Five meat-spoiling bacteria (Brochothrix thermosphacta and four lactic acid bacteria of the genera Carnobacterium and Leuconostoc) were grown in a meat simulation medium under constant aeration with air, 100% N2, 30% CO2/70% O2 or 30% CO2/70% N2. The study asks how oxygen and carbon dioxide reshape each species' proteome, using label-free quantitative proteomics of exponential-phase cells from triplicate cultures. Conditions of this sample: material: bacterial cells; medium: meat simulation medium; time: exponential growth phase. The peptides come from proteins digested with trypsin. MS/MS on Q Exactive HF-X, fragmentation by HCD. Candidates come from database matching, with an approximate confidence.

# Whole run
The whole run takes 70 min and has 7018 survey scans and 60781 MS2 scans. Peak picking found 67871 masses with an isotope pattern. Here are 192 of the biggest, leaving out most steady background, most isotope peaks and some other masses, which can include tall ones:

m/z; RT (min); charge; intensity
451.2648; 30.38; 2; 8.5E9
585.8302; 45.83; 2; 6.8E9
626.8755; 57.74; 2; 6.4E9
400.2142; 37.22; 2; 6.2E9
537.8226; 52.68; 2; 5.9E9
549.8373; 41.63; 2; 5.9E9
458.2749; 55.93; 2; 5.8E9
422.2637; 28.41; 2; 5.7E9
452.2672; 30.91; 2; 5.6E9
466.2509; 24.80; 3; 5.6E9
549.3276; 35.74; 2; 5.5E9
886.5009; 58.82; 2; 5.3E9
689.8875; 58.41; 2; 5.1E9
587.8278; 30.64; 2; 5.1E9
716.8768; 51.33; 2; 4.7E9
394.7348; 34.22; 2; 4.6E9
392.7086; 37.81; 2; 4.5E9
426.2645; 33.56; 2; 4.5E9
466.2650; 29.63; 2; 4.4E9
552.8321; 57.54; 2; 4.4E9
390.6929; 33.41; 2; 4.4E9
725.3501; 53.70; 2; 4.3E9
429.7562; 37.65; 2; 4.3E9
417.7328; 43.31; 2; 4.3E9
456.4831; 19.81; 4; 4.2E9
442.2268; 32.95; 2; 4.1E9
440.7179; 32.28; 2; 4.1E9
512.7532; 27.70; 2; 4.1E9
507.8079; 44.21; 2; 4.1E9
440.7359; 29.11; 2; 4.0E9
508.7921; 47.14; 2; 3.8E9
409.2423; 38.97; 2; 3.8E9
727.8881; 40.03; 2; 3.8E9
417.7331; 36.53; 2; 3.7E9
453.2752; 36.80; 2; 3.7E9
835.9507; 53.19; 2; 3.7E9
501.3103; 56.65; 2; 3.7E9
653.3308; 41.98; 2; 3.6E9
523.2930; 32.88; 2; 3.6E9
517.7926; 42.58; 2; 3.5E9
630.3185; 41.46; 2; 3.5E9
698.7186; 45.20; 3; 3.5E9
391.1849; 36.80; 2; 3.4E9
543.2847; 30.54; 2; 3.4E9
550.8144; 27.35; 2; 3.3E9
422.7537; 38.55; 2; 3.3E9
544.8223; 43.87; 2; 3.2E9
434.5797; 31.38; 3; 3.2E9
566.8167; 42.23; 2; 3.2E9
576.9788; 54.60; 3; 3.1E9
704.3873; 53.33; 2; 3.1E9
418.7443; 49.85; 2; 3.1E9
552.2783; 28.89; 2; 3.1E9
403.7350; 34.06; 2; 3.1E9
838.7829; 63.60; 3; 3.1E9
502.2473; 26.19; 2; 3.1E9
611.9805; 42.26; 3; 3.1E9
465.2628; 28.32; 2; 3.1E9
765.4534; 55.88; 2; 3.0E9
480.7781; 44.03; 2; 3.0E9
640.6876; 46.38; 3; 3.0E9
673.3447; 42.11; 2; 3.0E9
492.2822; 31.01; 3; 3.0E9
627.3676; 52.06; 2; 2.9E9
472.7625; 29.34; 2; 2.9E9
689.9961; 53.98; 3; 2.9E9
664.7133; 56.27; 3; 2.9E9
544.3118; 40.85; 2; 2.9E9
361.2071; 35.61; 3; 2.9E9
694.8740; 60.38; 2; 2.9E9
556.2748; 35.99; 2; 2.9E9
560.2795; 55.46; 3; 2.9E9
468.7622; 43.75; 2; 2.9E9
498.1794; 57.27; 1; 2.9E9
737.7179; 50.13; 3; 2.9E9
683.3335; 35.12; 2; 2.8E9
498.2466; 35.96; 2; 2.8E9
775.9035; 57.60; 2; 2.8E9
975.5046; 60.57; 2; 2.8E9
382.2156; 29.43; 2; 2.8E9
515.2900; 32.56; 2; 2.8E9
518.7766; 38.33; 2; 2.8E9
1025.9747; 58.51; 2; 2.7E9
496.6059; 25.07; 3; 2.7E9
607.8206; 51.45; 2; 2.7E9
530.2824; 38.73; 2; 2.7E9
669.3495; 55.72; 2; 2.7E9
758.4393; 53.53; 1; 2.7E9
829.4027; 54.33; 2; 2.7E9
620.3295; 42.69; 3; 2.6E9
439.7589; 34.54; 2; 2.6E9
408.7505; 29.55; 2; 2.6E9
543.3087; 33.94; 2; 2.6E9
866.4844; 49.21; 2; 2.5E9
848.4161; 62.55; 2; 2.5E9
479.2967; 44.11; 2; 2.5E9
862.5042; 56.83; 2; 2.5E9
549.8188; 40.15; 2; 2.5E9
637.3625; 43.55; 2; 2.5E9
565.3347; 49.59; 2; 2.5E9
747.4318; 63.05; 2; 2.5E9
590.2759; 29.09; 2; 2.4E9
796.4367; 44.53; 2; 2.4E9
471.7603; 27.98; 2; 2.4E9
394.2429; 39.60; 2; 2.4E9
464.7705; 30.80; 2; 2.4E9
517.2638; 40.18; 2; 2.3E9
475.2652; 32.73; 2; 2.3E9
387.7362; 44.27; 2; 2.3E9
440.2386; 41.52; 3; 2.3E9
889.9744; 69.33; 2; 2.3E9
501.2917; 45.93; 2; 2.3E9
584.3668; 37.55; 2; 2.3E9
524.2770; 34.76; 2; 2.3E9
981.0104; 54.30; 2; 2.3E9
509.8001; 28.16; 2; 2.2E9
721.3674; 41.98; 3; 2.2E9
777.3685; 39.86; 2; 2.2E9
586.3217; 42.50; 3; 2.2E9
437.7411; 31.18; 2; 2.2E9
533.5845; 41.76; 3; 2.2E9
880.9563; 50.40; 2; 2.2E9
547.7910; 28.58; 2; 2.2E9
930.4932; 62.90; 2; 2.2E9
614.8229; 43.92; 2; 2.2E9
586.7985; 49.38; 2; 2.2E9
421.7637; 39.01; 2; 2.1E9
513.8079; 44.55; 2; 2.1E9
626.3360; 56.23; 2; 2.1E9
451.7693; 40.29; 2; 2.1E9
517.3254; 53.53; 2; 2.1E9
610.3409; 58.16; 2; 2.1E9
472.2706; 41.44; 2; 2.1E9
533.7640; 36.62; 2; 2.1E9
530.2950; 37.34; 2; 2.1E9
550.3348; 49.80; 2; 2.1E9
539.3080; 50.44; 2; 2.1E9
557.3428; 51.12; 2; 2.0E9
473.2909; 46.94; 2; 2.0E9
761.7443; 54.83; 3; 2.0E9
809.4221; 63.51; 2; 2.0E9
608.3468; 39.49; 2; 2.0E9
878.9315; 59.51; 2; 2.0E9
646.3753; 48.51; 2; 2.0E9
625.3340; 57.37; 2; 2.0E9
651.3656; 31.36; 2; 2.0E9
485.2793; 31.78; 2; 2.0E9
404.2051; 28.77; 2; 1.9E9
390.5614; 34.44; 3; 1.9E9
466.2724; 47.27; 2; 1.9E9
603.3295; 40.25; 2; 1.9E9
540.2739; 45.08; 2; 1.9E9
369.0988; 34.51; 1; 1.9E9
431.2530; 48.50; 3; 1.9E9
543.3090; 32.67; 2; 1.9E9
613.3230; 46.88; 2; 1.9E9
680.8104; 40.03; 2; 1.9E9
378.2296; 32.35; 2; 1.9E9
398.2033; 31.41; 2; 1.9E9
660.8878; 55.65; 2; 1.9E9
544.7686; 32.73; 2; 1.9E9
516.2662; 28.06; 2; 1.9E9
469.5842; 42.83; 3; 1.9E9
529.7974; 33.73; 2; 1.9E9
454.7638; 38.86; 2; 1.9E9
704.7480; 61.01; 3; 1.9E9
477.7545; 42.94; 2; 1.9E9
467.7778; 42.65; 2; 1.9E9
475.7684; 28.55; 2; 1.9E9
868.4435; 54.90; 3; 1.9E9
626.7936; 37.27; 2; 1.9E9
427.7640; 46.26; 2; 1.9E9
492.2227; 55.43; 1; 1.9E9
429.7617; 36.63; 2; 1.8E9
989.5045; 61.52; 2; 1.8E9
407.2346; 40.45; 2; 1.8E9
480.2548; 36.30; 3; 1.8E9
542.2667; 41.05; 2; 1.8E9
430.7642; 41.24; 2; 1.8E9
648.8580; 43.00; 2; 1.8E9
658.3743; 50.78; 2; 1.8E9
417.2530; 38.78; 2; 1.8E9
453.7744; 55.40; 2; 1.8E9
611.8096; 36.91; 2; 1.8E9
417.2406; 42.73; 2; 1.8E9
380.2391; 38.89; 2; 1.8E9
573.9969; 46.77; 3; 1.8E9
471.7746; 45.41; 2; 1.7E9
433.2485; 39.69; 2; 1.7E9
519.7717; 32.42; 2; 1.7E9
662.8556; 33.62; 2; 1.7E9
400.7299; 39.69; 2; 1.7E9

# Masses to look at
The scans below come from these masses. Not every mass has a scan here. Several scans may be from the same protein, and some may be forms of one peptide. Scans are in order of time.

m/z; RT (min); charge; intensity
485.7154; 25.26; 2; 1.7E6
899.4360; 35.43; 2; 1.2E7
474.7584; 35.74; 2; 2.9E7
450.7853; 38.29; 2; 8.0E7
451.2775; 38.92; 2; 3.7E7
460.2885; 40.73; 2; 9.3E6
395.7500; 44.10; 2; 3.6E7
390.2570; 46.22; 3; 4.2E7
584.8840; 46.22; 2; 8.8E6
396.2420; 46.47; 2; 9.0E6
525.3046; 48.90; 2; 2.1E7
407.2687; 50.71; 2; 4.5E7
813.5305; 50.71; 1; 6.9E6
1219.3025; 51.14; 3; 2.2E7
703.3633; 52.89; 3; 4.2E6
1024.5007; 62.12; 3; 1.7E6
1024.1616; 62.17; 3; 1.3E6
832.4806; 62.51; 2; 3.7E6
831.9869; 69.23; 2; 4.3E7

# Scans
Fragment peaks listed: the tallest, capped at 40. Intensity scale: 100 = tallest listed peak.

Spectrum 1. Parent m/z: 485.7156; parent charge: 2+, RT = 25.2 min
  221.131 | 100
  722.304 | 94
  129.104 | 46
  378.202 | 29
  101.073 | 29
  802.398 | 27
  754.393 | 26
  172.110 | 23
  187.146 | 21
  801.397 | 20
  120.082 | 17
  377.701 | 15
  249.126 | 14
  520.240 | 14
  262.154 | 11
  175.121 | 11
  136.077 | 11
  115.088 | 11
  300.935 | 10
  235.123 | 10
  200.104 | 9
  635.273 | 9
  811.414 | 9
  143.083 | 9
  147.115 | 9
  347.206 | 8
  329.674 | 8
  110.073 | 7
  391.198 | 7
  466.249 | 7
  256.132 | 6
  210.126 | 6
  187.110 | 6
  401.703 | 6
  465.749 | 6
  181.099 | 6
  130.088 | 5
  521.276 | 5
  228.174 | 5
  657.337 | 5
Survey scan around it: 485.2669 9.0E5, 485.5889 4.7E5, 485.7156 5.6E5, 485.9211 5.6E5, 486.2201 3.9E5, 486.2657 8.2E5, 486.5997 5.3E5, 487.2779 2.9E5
Best candidate: TFSDEESR (prob. 99%)
Fragment assignments:
175.12,y1 +R
262.15,y2 +S
391.20,y3 +E
520.24,y4 +E
635.27,y5 +D
722.30,y6 +S
249.13,b2 +TF
221.13,a2
120.08,imm. F

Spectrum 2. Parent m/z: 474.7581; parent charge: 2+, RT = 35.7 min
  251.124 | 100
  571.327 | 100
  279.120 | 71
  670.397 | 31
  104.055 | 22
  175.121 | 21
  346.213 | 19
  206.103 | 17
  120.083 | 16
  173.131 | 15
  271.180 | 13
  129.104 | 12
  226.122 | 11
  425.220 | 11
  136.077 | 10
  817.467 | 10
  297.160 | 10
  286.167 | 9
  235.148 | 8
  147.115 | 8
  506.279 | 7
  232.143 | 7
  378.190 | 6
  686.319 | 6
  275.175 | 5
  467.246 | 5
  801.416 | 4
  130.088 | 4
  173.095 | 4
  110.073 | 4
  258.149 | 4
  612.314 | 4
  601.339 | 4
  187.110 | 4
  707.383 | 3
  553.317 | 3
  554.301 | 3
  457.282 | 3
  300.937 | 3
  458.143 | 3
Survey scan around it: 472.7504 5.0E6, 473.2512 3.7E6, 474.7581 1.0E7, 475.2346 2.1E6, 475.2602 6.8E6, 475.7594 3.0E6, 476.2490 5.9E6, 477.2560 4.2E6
Best candidate: MFVPQAQK (prob. 99%)
Fragment assignments:
147.12,y1 +K
275.18,y2 +Q
346.21,y3 +A
571.33,y5 +PQ
286.17,y5^2
670.40,y6 +V
817.47,y7 +F
279.12,b2 +MF
378.19,b3 +V
129.10,y1-18
130.09,y1-17
258.15,y2-17
554.30,y5-17
251.12,a2
226.12,internal-PQ
297.16,internal-PQA
425.22,internal-PQAQ
104.06,imm. M
120.08,imm. F

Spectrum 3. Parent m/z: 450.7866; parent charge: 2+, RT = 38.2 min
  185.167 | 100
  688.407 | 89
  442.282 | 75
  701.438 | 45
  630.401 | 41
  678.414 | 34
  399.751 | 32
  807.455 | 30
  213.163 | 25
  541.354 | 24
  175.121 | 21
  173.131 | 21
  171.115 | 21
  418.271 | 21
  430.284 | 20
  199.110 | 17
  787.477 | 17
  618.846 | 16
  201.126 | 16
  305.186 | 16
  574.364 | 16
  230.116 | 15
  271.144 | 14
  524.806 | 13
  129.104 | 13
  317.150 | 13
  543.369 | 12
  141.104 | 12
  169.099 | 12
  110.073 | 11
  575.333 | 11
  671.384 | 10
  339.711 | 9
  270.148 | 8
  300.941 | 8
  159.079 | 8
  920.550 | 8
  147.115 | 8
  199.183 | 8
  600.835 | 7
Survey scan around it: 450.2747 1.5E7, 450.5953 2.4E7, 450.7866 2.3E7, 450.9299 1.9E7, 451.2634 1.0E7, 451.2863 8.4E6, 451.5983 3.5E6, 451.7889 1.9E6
Best candidate: LVNGVLGTK (prob. 99%)
Fragment assignments:
147.12,y1 +K
305.19,y3 +GT
418.27,y4 +L
574.36,y6 +GV
688.41,y7 +N
787.48,y8 +V
213.16,b2 +LV
129.10,y1-18
201.13,y4-17^2
671.38,y7-17
185.17,a2
271.14,internal-VNG
Likely interfering peptide: ISTGAIEHVPVAR (3+, m/z 450.59): y1 175.12, y4 442.28, y5 541.35, y6 678.41, y7 807.46

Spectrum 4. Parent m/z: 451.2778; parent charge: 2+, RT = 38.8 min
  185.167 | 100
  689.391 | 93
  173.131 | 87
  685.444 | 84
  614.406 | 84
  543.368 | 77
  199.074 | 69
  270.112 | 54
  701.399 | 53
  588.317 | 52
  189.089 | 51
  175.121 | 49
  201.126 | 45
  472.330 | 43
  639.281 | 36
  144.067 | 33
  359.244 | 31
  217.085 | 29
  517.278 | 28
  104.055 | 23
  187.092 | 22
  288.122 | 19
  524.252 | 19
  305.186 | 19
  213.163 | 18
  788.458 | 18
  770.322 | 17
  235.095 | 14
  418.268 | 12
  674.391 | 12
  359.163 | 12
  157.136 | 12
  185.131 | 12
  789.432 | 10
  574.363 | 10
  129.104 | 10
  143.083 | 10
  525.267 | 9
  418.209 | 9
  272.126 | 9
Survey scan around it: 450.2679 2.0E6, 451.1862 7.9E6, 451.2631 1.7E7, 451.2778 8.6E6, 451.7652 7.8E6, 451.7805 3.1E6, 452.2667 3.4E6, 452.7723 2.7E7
Compared with scan 3, this peptide measures about 0.98 Da heavier. The peaks in common include that scan's b2, y3, y4 and y6. Shifted by that mass: that scan's y7 to 689.39, y8 to 788.46.
Best candidate: LVN(+0.98)GVLGTK (prob. 99%)
Fragment assignments:
305.19,y3 +GTK
418.27,y4 +L
574.36,y6 +GV
689.39,y7 +N(+0.98)
788.46,y8 +V
213.16,b2 +LV
129.10,y1-18
201.13,y4-17^2
185.17,a2
272.13,internal-VN(+0.98)G

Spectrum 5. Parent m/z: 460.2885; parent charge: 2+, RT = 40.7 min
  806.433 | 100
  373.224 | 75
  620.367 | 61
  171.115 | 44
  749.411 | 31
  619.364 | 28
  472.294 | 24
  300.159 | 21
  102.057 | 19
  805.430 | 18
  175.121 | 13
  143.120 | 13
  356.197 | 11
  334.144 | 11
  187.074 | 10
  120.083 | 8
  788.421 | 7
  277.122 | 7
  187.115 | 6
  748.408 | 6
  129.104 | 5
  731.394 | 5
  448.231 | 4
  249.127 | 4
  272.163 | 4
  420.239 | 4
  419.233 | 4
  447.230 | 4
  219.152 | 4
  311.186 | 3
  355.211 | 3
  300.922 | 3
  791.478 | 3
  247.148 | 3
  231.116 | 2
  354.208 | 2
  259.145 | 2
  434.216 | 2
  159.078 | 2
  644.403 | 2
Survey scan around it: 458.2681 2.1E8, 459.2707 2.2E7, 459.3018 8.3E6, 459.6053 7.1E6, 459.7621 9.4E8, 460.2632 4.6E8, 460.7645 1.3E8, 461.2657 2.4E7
Best candidate: none found

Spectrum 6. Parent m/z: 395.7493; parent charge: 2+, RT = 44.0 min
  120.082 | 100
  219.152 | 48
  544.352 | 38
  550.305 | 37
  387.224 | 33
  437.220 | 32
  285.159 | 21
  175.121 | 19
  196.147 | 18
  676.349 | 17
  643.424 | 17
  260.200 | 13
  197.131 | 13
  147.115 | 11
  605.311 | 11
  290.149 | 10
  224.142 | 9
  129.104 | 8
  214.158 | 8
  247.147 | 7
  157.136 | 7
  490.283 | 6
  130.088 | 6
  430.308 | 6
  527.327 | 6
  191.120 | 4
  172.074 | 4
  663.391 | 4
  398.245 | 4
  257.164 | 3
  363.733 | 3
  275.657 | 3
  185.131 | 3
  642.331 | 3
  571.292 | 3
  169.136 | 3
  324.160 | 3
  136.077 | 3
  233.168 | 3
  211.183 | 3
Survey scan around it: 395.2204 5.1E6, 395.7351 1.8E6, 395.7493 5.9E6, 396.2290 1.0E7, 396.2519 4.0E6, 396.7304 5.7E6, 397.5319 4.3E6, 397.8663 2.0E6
Best candidate: FVNGLLK (prob. 98%)
Fragment assignments:
147.12,y1 +K
260.20,y2 +L
430.31,y4 +GL
544.35,y5 +N
643.42,y6 +V
247.15,b2 +FV
129.10,y1-18
130.09,y1-17
527.33,y5-17
219.15,a2
172.07,internal-NG
285.16,internal-NGL
398.25,internal-NGLL
120.08,imm. F

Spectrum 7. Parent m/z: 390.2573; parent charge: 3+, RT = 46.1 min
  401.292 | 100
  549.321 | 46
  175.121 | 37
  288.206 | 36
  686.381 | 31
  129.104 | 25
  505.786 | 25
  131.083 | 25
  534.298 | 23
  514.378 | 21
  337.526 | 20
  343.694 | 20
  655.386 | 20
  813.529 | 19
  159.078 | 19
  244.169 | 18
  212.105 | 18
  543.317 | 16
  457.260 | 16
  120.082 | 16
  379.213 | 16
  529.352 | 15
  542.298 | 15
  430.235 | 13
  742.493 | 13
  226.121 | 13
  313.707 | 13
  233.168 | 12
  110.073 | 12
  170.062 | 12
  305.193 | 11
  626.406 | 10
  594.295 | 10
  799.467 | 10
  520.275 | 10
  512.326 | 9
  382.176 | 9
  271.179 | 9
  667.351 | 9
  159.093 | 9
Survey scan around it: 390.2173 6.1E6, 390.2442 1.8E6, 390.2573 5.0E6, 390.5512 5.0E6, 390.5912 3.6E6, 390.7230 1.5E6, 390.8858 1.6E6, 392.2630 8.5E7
Best candidate: INKADLIILR (prob. 99%)
Fragment assignments:
175.12,y1 +R
288.21,y2 +L
401.29,y3 +I
514.38,y4 +I
742.49,y6 +DL
813.53,y7 +A
542.30,b5
655.39,b6 +L
271.18,y2-17
Likely interfering peptide: TGPNLHGLFGR (3+, m/z 390.22): b2 159.08, y3 379.21, y5 549.32, y6 686.38, y7 799.47

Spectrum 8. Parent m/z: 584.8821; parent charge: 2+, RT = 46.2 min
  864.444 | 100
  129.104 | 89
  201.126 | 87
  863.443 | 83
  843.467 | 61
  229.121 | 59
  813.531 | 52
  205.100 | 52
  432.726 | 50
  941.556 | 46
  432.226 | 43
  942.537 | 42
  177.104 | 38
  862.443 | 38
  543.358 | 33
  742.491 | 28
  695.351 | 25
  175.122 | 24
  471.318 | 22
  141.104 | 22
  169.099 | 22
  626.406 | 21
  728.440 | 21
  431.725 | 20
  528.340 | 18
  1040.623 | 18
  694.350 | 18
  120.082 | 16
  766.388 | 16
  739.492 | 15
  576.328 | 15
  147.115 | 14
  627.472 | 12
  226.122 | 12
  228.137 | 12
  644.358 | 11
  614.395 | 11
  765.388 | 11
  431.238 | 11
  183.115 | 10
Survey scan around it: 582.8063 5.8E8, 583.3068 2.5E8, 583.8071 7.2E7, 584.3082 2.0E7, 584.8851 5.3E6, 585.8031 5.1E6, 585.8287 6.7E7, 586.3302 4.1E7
The same neutral mass as scan 7, in a different charge state and at about the same time. Recurring here: scan 7's y1, y6 and y7.
Best candidate: INKADLIILR (prob. 90%)
Fragment assignments:
175.12,y1 +R
742.49,y6
813.53,y7 +A
471.32,y8^2 +K
528.34,y9^2 +N
228.14,b2 +IN
Likely interfering peptide: DLVDNAPSIVK (2+, m/z 585.83): y1 147.12, b2 229.12, y5 543.36, y6 614.40, y7 728.44, y8 843.47, y9 942.54

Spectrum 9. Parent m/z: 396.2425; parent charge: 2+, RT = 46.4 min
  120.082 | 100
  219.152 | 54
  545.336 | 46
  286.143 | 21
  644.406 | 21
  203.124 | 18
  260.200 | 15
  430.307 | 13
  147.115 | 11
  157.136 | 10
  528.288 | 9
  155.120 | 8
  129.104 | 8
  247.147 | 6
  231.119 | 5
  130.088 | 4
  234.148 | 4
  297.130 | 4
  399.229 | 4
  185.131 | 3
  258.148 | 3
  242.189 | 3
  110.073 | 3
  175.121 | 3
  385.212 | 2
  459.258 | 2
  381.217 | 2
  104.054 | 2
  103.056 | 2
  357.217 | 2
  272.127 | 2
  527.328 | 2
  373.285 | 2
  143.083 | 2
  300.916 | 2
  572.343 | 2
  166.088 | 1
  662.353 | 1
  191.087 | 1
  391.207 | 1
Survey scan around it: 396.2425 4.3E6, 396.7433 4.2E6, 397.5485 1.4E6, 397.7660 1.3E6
Compared with scan 6, the neutral mass is about 0.99 Da heavier. Shared peaks include that scan's b2, y1, y2 and y4. Shifted by that mass: scan 6's y5 to 545.34, y6 to 644.41.
Best candidate: FVN(+0.98)GLLK (prob. 98%)
Fragment assignments:
147.12,y1 +K
260.20,y2 +L
373.29,y3 +L
430.31,y4 +G
545.34,y5 +N(+0.98)
644.41,y6 +V
247.15,b2 +FV
129.10,y1-18
130.09,y1-17
242.19,y2-18
219.15,a2
272.13,internal-VN(+0.98)G
286.14,internal-N(+0.98)GL
385.21,internal-VN(+0.98)GL
399.23,internal-N(+0.98)GLL
120.08,imm. F

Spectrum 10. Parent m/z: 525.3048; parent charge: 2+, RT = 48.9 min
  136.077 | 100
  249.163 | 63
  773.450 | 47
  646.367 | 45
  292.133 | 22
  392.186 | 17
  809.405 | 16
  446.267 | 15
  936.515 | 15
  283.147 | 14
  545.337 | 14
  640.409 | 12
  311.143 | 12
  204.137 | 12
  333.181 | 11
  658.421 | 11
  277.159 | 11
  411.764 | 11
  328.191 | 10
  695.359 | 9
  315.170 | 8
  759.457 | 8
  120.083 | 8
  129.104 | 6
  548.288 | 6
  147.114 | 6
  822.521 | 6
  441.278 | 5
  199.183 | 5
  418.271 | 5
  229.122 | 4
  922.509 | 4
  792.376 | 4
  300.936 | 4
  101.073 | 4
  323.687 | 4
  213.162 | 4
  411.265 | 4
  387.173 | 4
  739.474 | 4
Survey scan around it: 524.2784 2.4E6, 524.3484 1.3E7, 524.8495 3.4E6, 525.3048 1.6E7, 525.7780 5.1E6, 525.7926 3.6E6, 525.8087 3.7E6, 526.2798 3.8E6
Best candidate: LYDIVLEGK (prob. 99%)
Fragment assignments:
147.11,y1 +K
204.14,y2 +G
333.18,y3 +E
446.27,y4 +L
545.34,y5 +V
658.42,y6 +I
773.45,y7 +D
936.52,y8 +Y
277.16,b2 +LY
392.19,b3 +D
129.10,y1-18
315.17,y3-18
640.41,y6-18
249.16,a2
213.16,internal-IV
229.12,internal-DI
328.19,internal-DIV
441.28,internal-DIVL
136.08,imm. Y
Likely interfering peptide: AGYLPMSALK (2+, m/z 525.79): b3 292.13, y4 418.27, y6 646.37, y7 759.46

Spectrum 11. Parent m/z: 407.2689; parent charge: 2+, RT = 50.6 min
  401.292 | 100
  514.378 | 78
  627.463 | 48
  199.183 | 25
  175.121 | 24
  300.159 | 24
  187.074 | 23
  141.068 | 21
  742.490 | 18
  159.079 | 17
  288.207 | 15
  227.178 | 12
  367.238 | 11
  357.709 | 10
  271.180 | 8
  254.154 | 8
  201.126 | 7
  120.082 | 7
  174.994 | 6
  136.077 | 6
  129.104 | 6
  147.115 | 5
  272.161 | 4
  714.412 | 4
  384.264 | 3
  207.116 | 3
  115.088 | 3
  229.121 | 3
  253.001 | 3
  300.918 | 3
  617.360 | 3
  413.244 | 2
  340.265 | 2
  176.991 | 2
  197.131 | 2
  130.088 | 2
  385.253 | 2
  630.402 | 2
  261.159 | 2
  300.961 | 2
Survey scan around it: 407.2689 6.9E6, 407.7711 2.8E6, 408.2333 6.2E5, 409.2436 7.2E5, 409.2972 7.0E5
Compared with scan 7, the neutral mass is about 355.23 Da lighter. The peaks in common include scan 7's y1, y2, y3, y4 and y6. Shifted by that mass: that scan's b5 to 187.07 (b2 here), b6 to 300.16 (b3 here).
Best candidate: ADLIILR (prob. 99%)
Fragment assignments:
175.12,y1 +R
288.21,y2 +L
401.29,y3 +I
514.38,y4 +I
627.46,y5 +L
742.49,y6 +D
187.07,b2 +AD
300.16,b3 +L
413.24,b4 +I
271.18,y2-17
384.26,y3-17
159.08,a2
272.16,a3
385.25,a4
199.18,internal-LI-28
201.13,internal-DL-28
227.18,internal-LI
229.12,internal-DL
340.27,internal-LII

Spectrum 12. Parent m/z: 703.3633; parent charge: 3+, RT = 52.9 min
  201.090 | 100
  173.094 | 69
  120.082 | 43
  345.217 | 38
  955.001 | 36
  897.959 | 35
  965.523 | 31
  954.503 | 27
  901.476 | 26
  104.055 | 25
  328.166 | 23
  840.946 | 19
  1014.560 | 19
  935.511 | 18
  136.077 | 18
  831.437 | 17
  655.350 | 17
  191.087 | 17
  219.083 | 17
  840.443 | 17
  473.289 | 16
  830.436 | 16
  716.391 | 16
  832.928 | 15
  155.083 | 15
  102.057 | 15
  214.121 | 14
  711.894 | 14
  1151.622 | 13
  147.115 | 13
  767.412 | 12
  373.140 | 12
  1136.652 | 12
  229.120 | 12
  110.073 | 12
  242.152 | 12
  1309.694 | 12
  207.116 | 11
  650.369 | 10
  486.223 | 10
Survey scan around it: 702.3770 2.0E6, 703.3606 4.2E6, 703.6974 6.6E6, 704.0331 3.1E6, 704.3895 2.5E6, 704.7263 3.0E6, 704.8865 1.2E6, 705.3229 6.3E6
Best candidate: AELDEQISAHLANGWAINR (prob. 99%)
Fragment assignments:
473.29,y4
716.39,y6 +GW
830.44,y7 +N
901.48,y8 +A
1014.56,y9 +L
1151.62,y10 +H
1309.69,y12 +SA
655.35,y12^2
711.89,y13^2 +I
840.44,y15^2 +EQ
897.96,y16^2 +D
954.50,y17^2 +L
201.09,b2 +AE
767.41,y14-17^2
831.44,y15-18^2
173.09,a2
229.12,internal-LD
242.15,internal-QI
373.14,internal-DEQ
486.22,internal-LDEQ
102.06,imm. E
110.07,imm. H
840.95,y15^2 M+1
955.00,y17^2 M+1

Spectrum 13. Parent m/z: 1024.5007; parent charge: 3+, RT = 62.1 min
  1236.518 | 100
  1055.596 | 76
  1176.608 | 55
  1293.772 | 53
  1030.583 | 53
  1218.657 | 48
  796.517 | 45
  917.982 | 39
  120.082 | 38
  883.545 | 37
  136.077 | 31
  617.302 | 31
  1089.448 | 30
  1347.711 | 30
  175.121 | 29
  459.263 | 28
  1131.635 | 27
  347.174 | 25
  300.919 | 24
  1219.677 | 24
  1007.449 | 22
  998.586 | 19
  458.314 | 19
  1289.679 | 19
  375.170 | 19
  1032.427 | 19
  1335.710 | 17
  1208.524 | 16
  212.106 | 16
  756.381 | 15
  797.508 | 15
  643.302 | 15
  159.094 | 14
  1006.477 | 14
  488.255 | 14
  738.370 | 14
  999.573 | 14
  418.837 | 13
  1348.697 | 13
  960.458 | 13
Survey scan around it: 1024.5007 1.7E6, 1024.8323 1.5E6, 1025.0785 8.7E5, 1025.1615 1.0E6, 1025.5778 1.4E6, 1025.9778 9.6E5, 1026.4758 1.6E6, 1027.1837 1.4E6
Best candidate: RWDSDEGWGFPGGYLEYGDSPIQAVIR isolated at M+1 (prob. 90%)
Fragment assignments:
175.12,y1 +R
458.31,y4 +AVI
796.52,y7 +PIQ
883.55,y8 +S
1055.60,y10 +GD
1218.66,y11 +Y
1347.71,y12 +E
917.98,y17^2
1032.43,b8
1089.45,b9 +G
1236.52,b10 +F
1208.52,a10
212.11,internal-PGG
375.17,internal-PGGY
488.26,internal-PGGYL
617.30,internal-PGGYLE
120.08,imm. F
136.08,imm. Y
159.09,imm. W

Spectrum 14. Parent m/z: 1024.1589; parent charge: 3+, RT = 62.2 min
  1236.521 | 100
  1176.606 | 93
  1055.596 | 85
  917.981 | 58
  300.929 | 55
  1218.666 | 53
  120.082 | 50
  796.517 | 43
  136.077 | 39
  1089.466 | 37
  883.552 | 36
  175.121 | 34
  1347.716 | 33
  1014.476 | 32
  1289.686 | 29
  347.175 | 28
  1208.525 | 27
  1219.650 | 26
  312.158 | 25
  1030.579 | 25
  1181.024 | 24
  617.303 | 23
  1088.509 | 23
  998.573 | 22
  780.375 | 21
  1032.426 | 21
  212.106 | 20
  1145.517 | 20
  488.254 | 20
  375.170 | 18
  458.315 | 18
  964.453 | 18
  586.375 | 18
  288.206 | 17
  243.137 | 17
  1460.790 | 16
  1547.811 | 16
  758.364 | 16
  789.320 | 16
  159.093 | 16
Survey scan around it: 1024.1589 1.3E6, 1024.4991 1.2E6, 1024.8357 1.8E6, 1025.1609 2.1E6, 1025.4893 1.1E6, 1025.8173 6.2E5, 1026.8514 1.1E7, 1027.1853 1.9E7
Best candidate: RWDSDEGWGFPGGYLEYGDSPIQAVIR (prob. 99%)
Fragment assignments:
175.12,y1 +R
288.21,y2 +I
458.32,y4 +AV
586.38,y5 +Q
796.52,y7 +PI
883.55,y8 +S
998.57,y9 +D
1055.60,y10 +G
1218.67,y11 +Y
1347.72,y12 +E
1460.79,y13 +L
917.98,y17^2
789.32,b6
1032.43,b8 +GW
1089.47,b9 +G
1236.52,b10 +F
1208.53,a10
212.11,internal-PGG
243.14,internal-LE
375.17,internal-PGGY
488.25,internal-PGGYL
617.30,internal-PGGYLE
120.08,imm. F
136.08,imm. Y
159.09,imm. W

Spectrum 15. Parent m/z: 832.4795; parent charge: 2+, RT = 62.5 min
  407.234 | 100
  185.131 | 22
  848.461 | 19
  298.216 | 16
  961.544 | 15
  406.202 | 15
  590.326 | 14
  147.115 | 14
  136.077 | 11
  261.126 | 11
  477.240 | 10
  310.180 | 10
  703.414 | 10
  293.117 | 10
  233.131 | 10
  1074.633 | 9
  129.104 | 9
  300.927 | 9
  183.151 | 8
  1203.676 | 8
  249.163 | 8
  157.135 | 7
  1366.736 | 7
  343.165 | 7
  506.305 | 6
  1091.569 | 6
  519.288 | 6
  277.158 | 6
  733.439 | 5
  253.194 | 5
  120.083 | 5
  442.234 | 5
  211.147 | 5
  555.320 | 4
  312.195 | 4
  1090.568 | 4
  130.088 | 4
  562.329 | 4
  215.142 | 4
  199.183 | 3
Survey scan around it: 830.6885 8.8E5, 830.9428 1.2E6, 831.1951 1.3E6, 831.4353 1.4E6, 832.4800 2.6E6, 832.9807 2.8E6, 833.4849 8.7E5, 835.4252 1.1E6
Best candidate: LAIYELLN(+0.98)NLVPYK (prob. 90%); LAIYELLNN(+0.98)LVPYK (prob. 5%)
Fragment assignments for the first candidate:
147.12,y1 +K
310.18,y2 +Y
407.23,y3 +P
506.31,y4 +V
733.44,y6 +NL
848.46,y7 +N(+0.98)
961.54,y8 +L
1074.63,y9 +L
1203.68,y10 +E
1366.74,y11 +Y
185.13,b2 +LA
298.22,b3 +I
590.33,b5 +YE
703.41,b6 +L
129.10,y1-18
130.09,y1-17
157.14,a2
562.33,a5
233.13,internal-PY-28
249.16,internal-IY-28
261.13,internal-PY
277.16,internal-IY
293.12,internal-YE
343.17,internal-LN(+0.98)N
406.20,internal-IYE
442.23,internal-N(+0.98)NLV
477.24,internal-AIYE
519.29,internal-IYEL
136.08,imm. Y

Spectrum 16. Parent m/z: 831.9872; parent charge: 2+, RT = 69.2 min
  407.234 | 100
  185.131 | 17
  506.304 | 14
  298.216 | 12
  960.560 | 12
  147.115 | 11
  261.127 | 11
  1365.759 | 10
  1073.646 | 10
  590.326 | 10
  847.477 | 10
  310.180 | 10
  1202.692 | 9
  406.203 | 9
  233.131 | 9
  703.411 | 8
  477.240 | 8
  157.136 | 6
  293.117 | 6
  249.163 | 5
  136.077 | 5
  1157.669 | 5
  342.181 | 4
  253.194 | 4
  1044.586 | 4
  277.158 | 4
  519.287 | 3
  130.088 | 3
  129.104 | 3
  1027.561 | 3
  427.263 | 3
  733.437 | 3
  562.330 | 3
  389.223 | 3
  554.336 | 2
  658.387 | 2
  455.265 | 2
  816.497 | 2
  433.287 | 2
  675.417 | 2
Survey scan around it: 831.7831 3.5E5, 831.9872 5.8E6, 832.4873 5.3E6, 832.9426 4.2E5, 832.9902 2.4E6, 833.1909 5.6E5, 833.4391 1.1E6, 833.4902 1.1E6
Relative to scan 15, this peptide measures about 0.98 Da lighter. The peaks in common include scan 15's b3, b5, b6, y1, y2, y3, y4 and y6. Moved by the same mass: scan 15's y7 to 847.48, y8 to 960.56, y9 to 1073.65, y10 to 1202.69, y11 to 1365.76.
Best candidate: LAIYELLNNLVPYK (prob. 99%)
Fragment assignments:
147.12,y1 +K
310.18,y2 +Y
407.23,y3 +P
506.30,y4 +V
733.44,y6 +NL
847.48,y7 +N
960.56,y8 +L
1073.65,y9 +L
1202.69,y10 +E
1365.76,y11 +Y
185.13,b2 +LA
298.22,b3 +I
590.33,b5 +YE
703.41,b6 +L
816.50,b7 +L
1044.59,b9 +NN
1157.67,b10 +L
129.10,y1-18
130.09,y1-17
389.22,y3-18
1027.56,b9-17
157.14,a2
562.33,a5
675.42,a6
233.13,internal-PY-28
249.16,internal-IY-28
261.13,internal-PY
277.16,internal-IY
293.12,internal-YE
342.18,internal-LNN
406.20,internal-IYE
455.27,internal-LLNN
477.24,internal-AIYE
519.29,internal-IYEL
136.08,imm. Y

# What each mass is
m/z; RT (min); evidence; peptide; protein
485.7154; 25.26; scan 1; TFSDEESR; nusB
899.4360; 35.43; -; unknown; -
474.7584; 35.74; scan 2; MFVPQAQK; NUDIX domain-containing protein (A0ABS7V3A1)
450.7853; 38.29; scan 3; LVNGVLGTK; nusB
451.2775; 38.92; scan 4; LVN(+0.98)GVLGTK; nusB
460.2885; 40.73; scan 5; unknown; -
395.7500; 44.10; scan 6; FVNGLLK; nusB
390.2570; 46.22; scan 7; INKADLIILR; nusB
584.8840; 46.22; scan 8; INKADLIILR; nusB
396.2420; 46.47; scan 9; FVN(+0.98)GLLK; nusB
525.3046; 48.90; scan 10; LYDIVLEGK; nusB
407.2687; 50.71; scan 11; ADLIILR; nusB
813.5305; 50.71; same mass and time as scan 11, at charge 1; ADLIILR; nusB
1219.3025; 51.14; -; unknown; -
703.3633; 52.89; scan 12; AELDEQISAHLANGWAINR; nusB
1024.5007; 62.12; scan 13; RWDSDEGWGFPGGYLEYGDSPIQAVIR isolated at M+1; NUDIX domain-containing protein (A0ABS7V3A1)
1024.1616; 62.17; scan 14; RWDSDEGWGFPGGYLEYGDSPIQAVIR; NUDIX domain-containing protein (A0ABS7V3A1)
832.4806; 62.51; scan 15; LAIYELLN(+0.98)NLVPYK (site uncertain); nusB
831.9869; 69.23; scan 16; LAIYELLNNLVPYK; nusB

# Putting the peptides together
- Scans 1, 3, 4, 6, 7, 8, 9, 10, 11, 12, 15 and 16: 8 peptides of Transcription antitermination protein NusB (nusB, A0AB35G200). These scans cover residues 32-40, 49-100, 112-119 and 121-127 of its 138 residues.
- Scans 2, 13 and 14: 2 peptides of NUDIX domain-containing protein (KIJ07_05410, A0ABS7V3A1). These scans cover residues 42-68 and 137-144 of its 166 residues.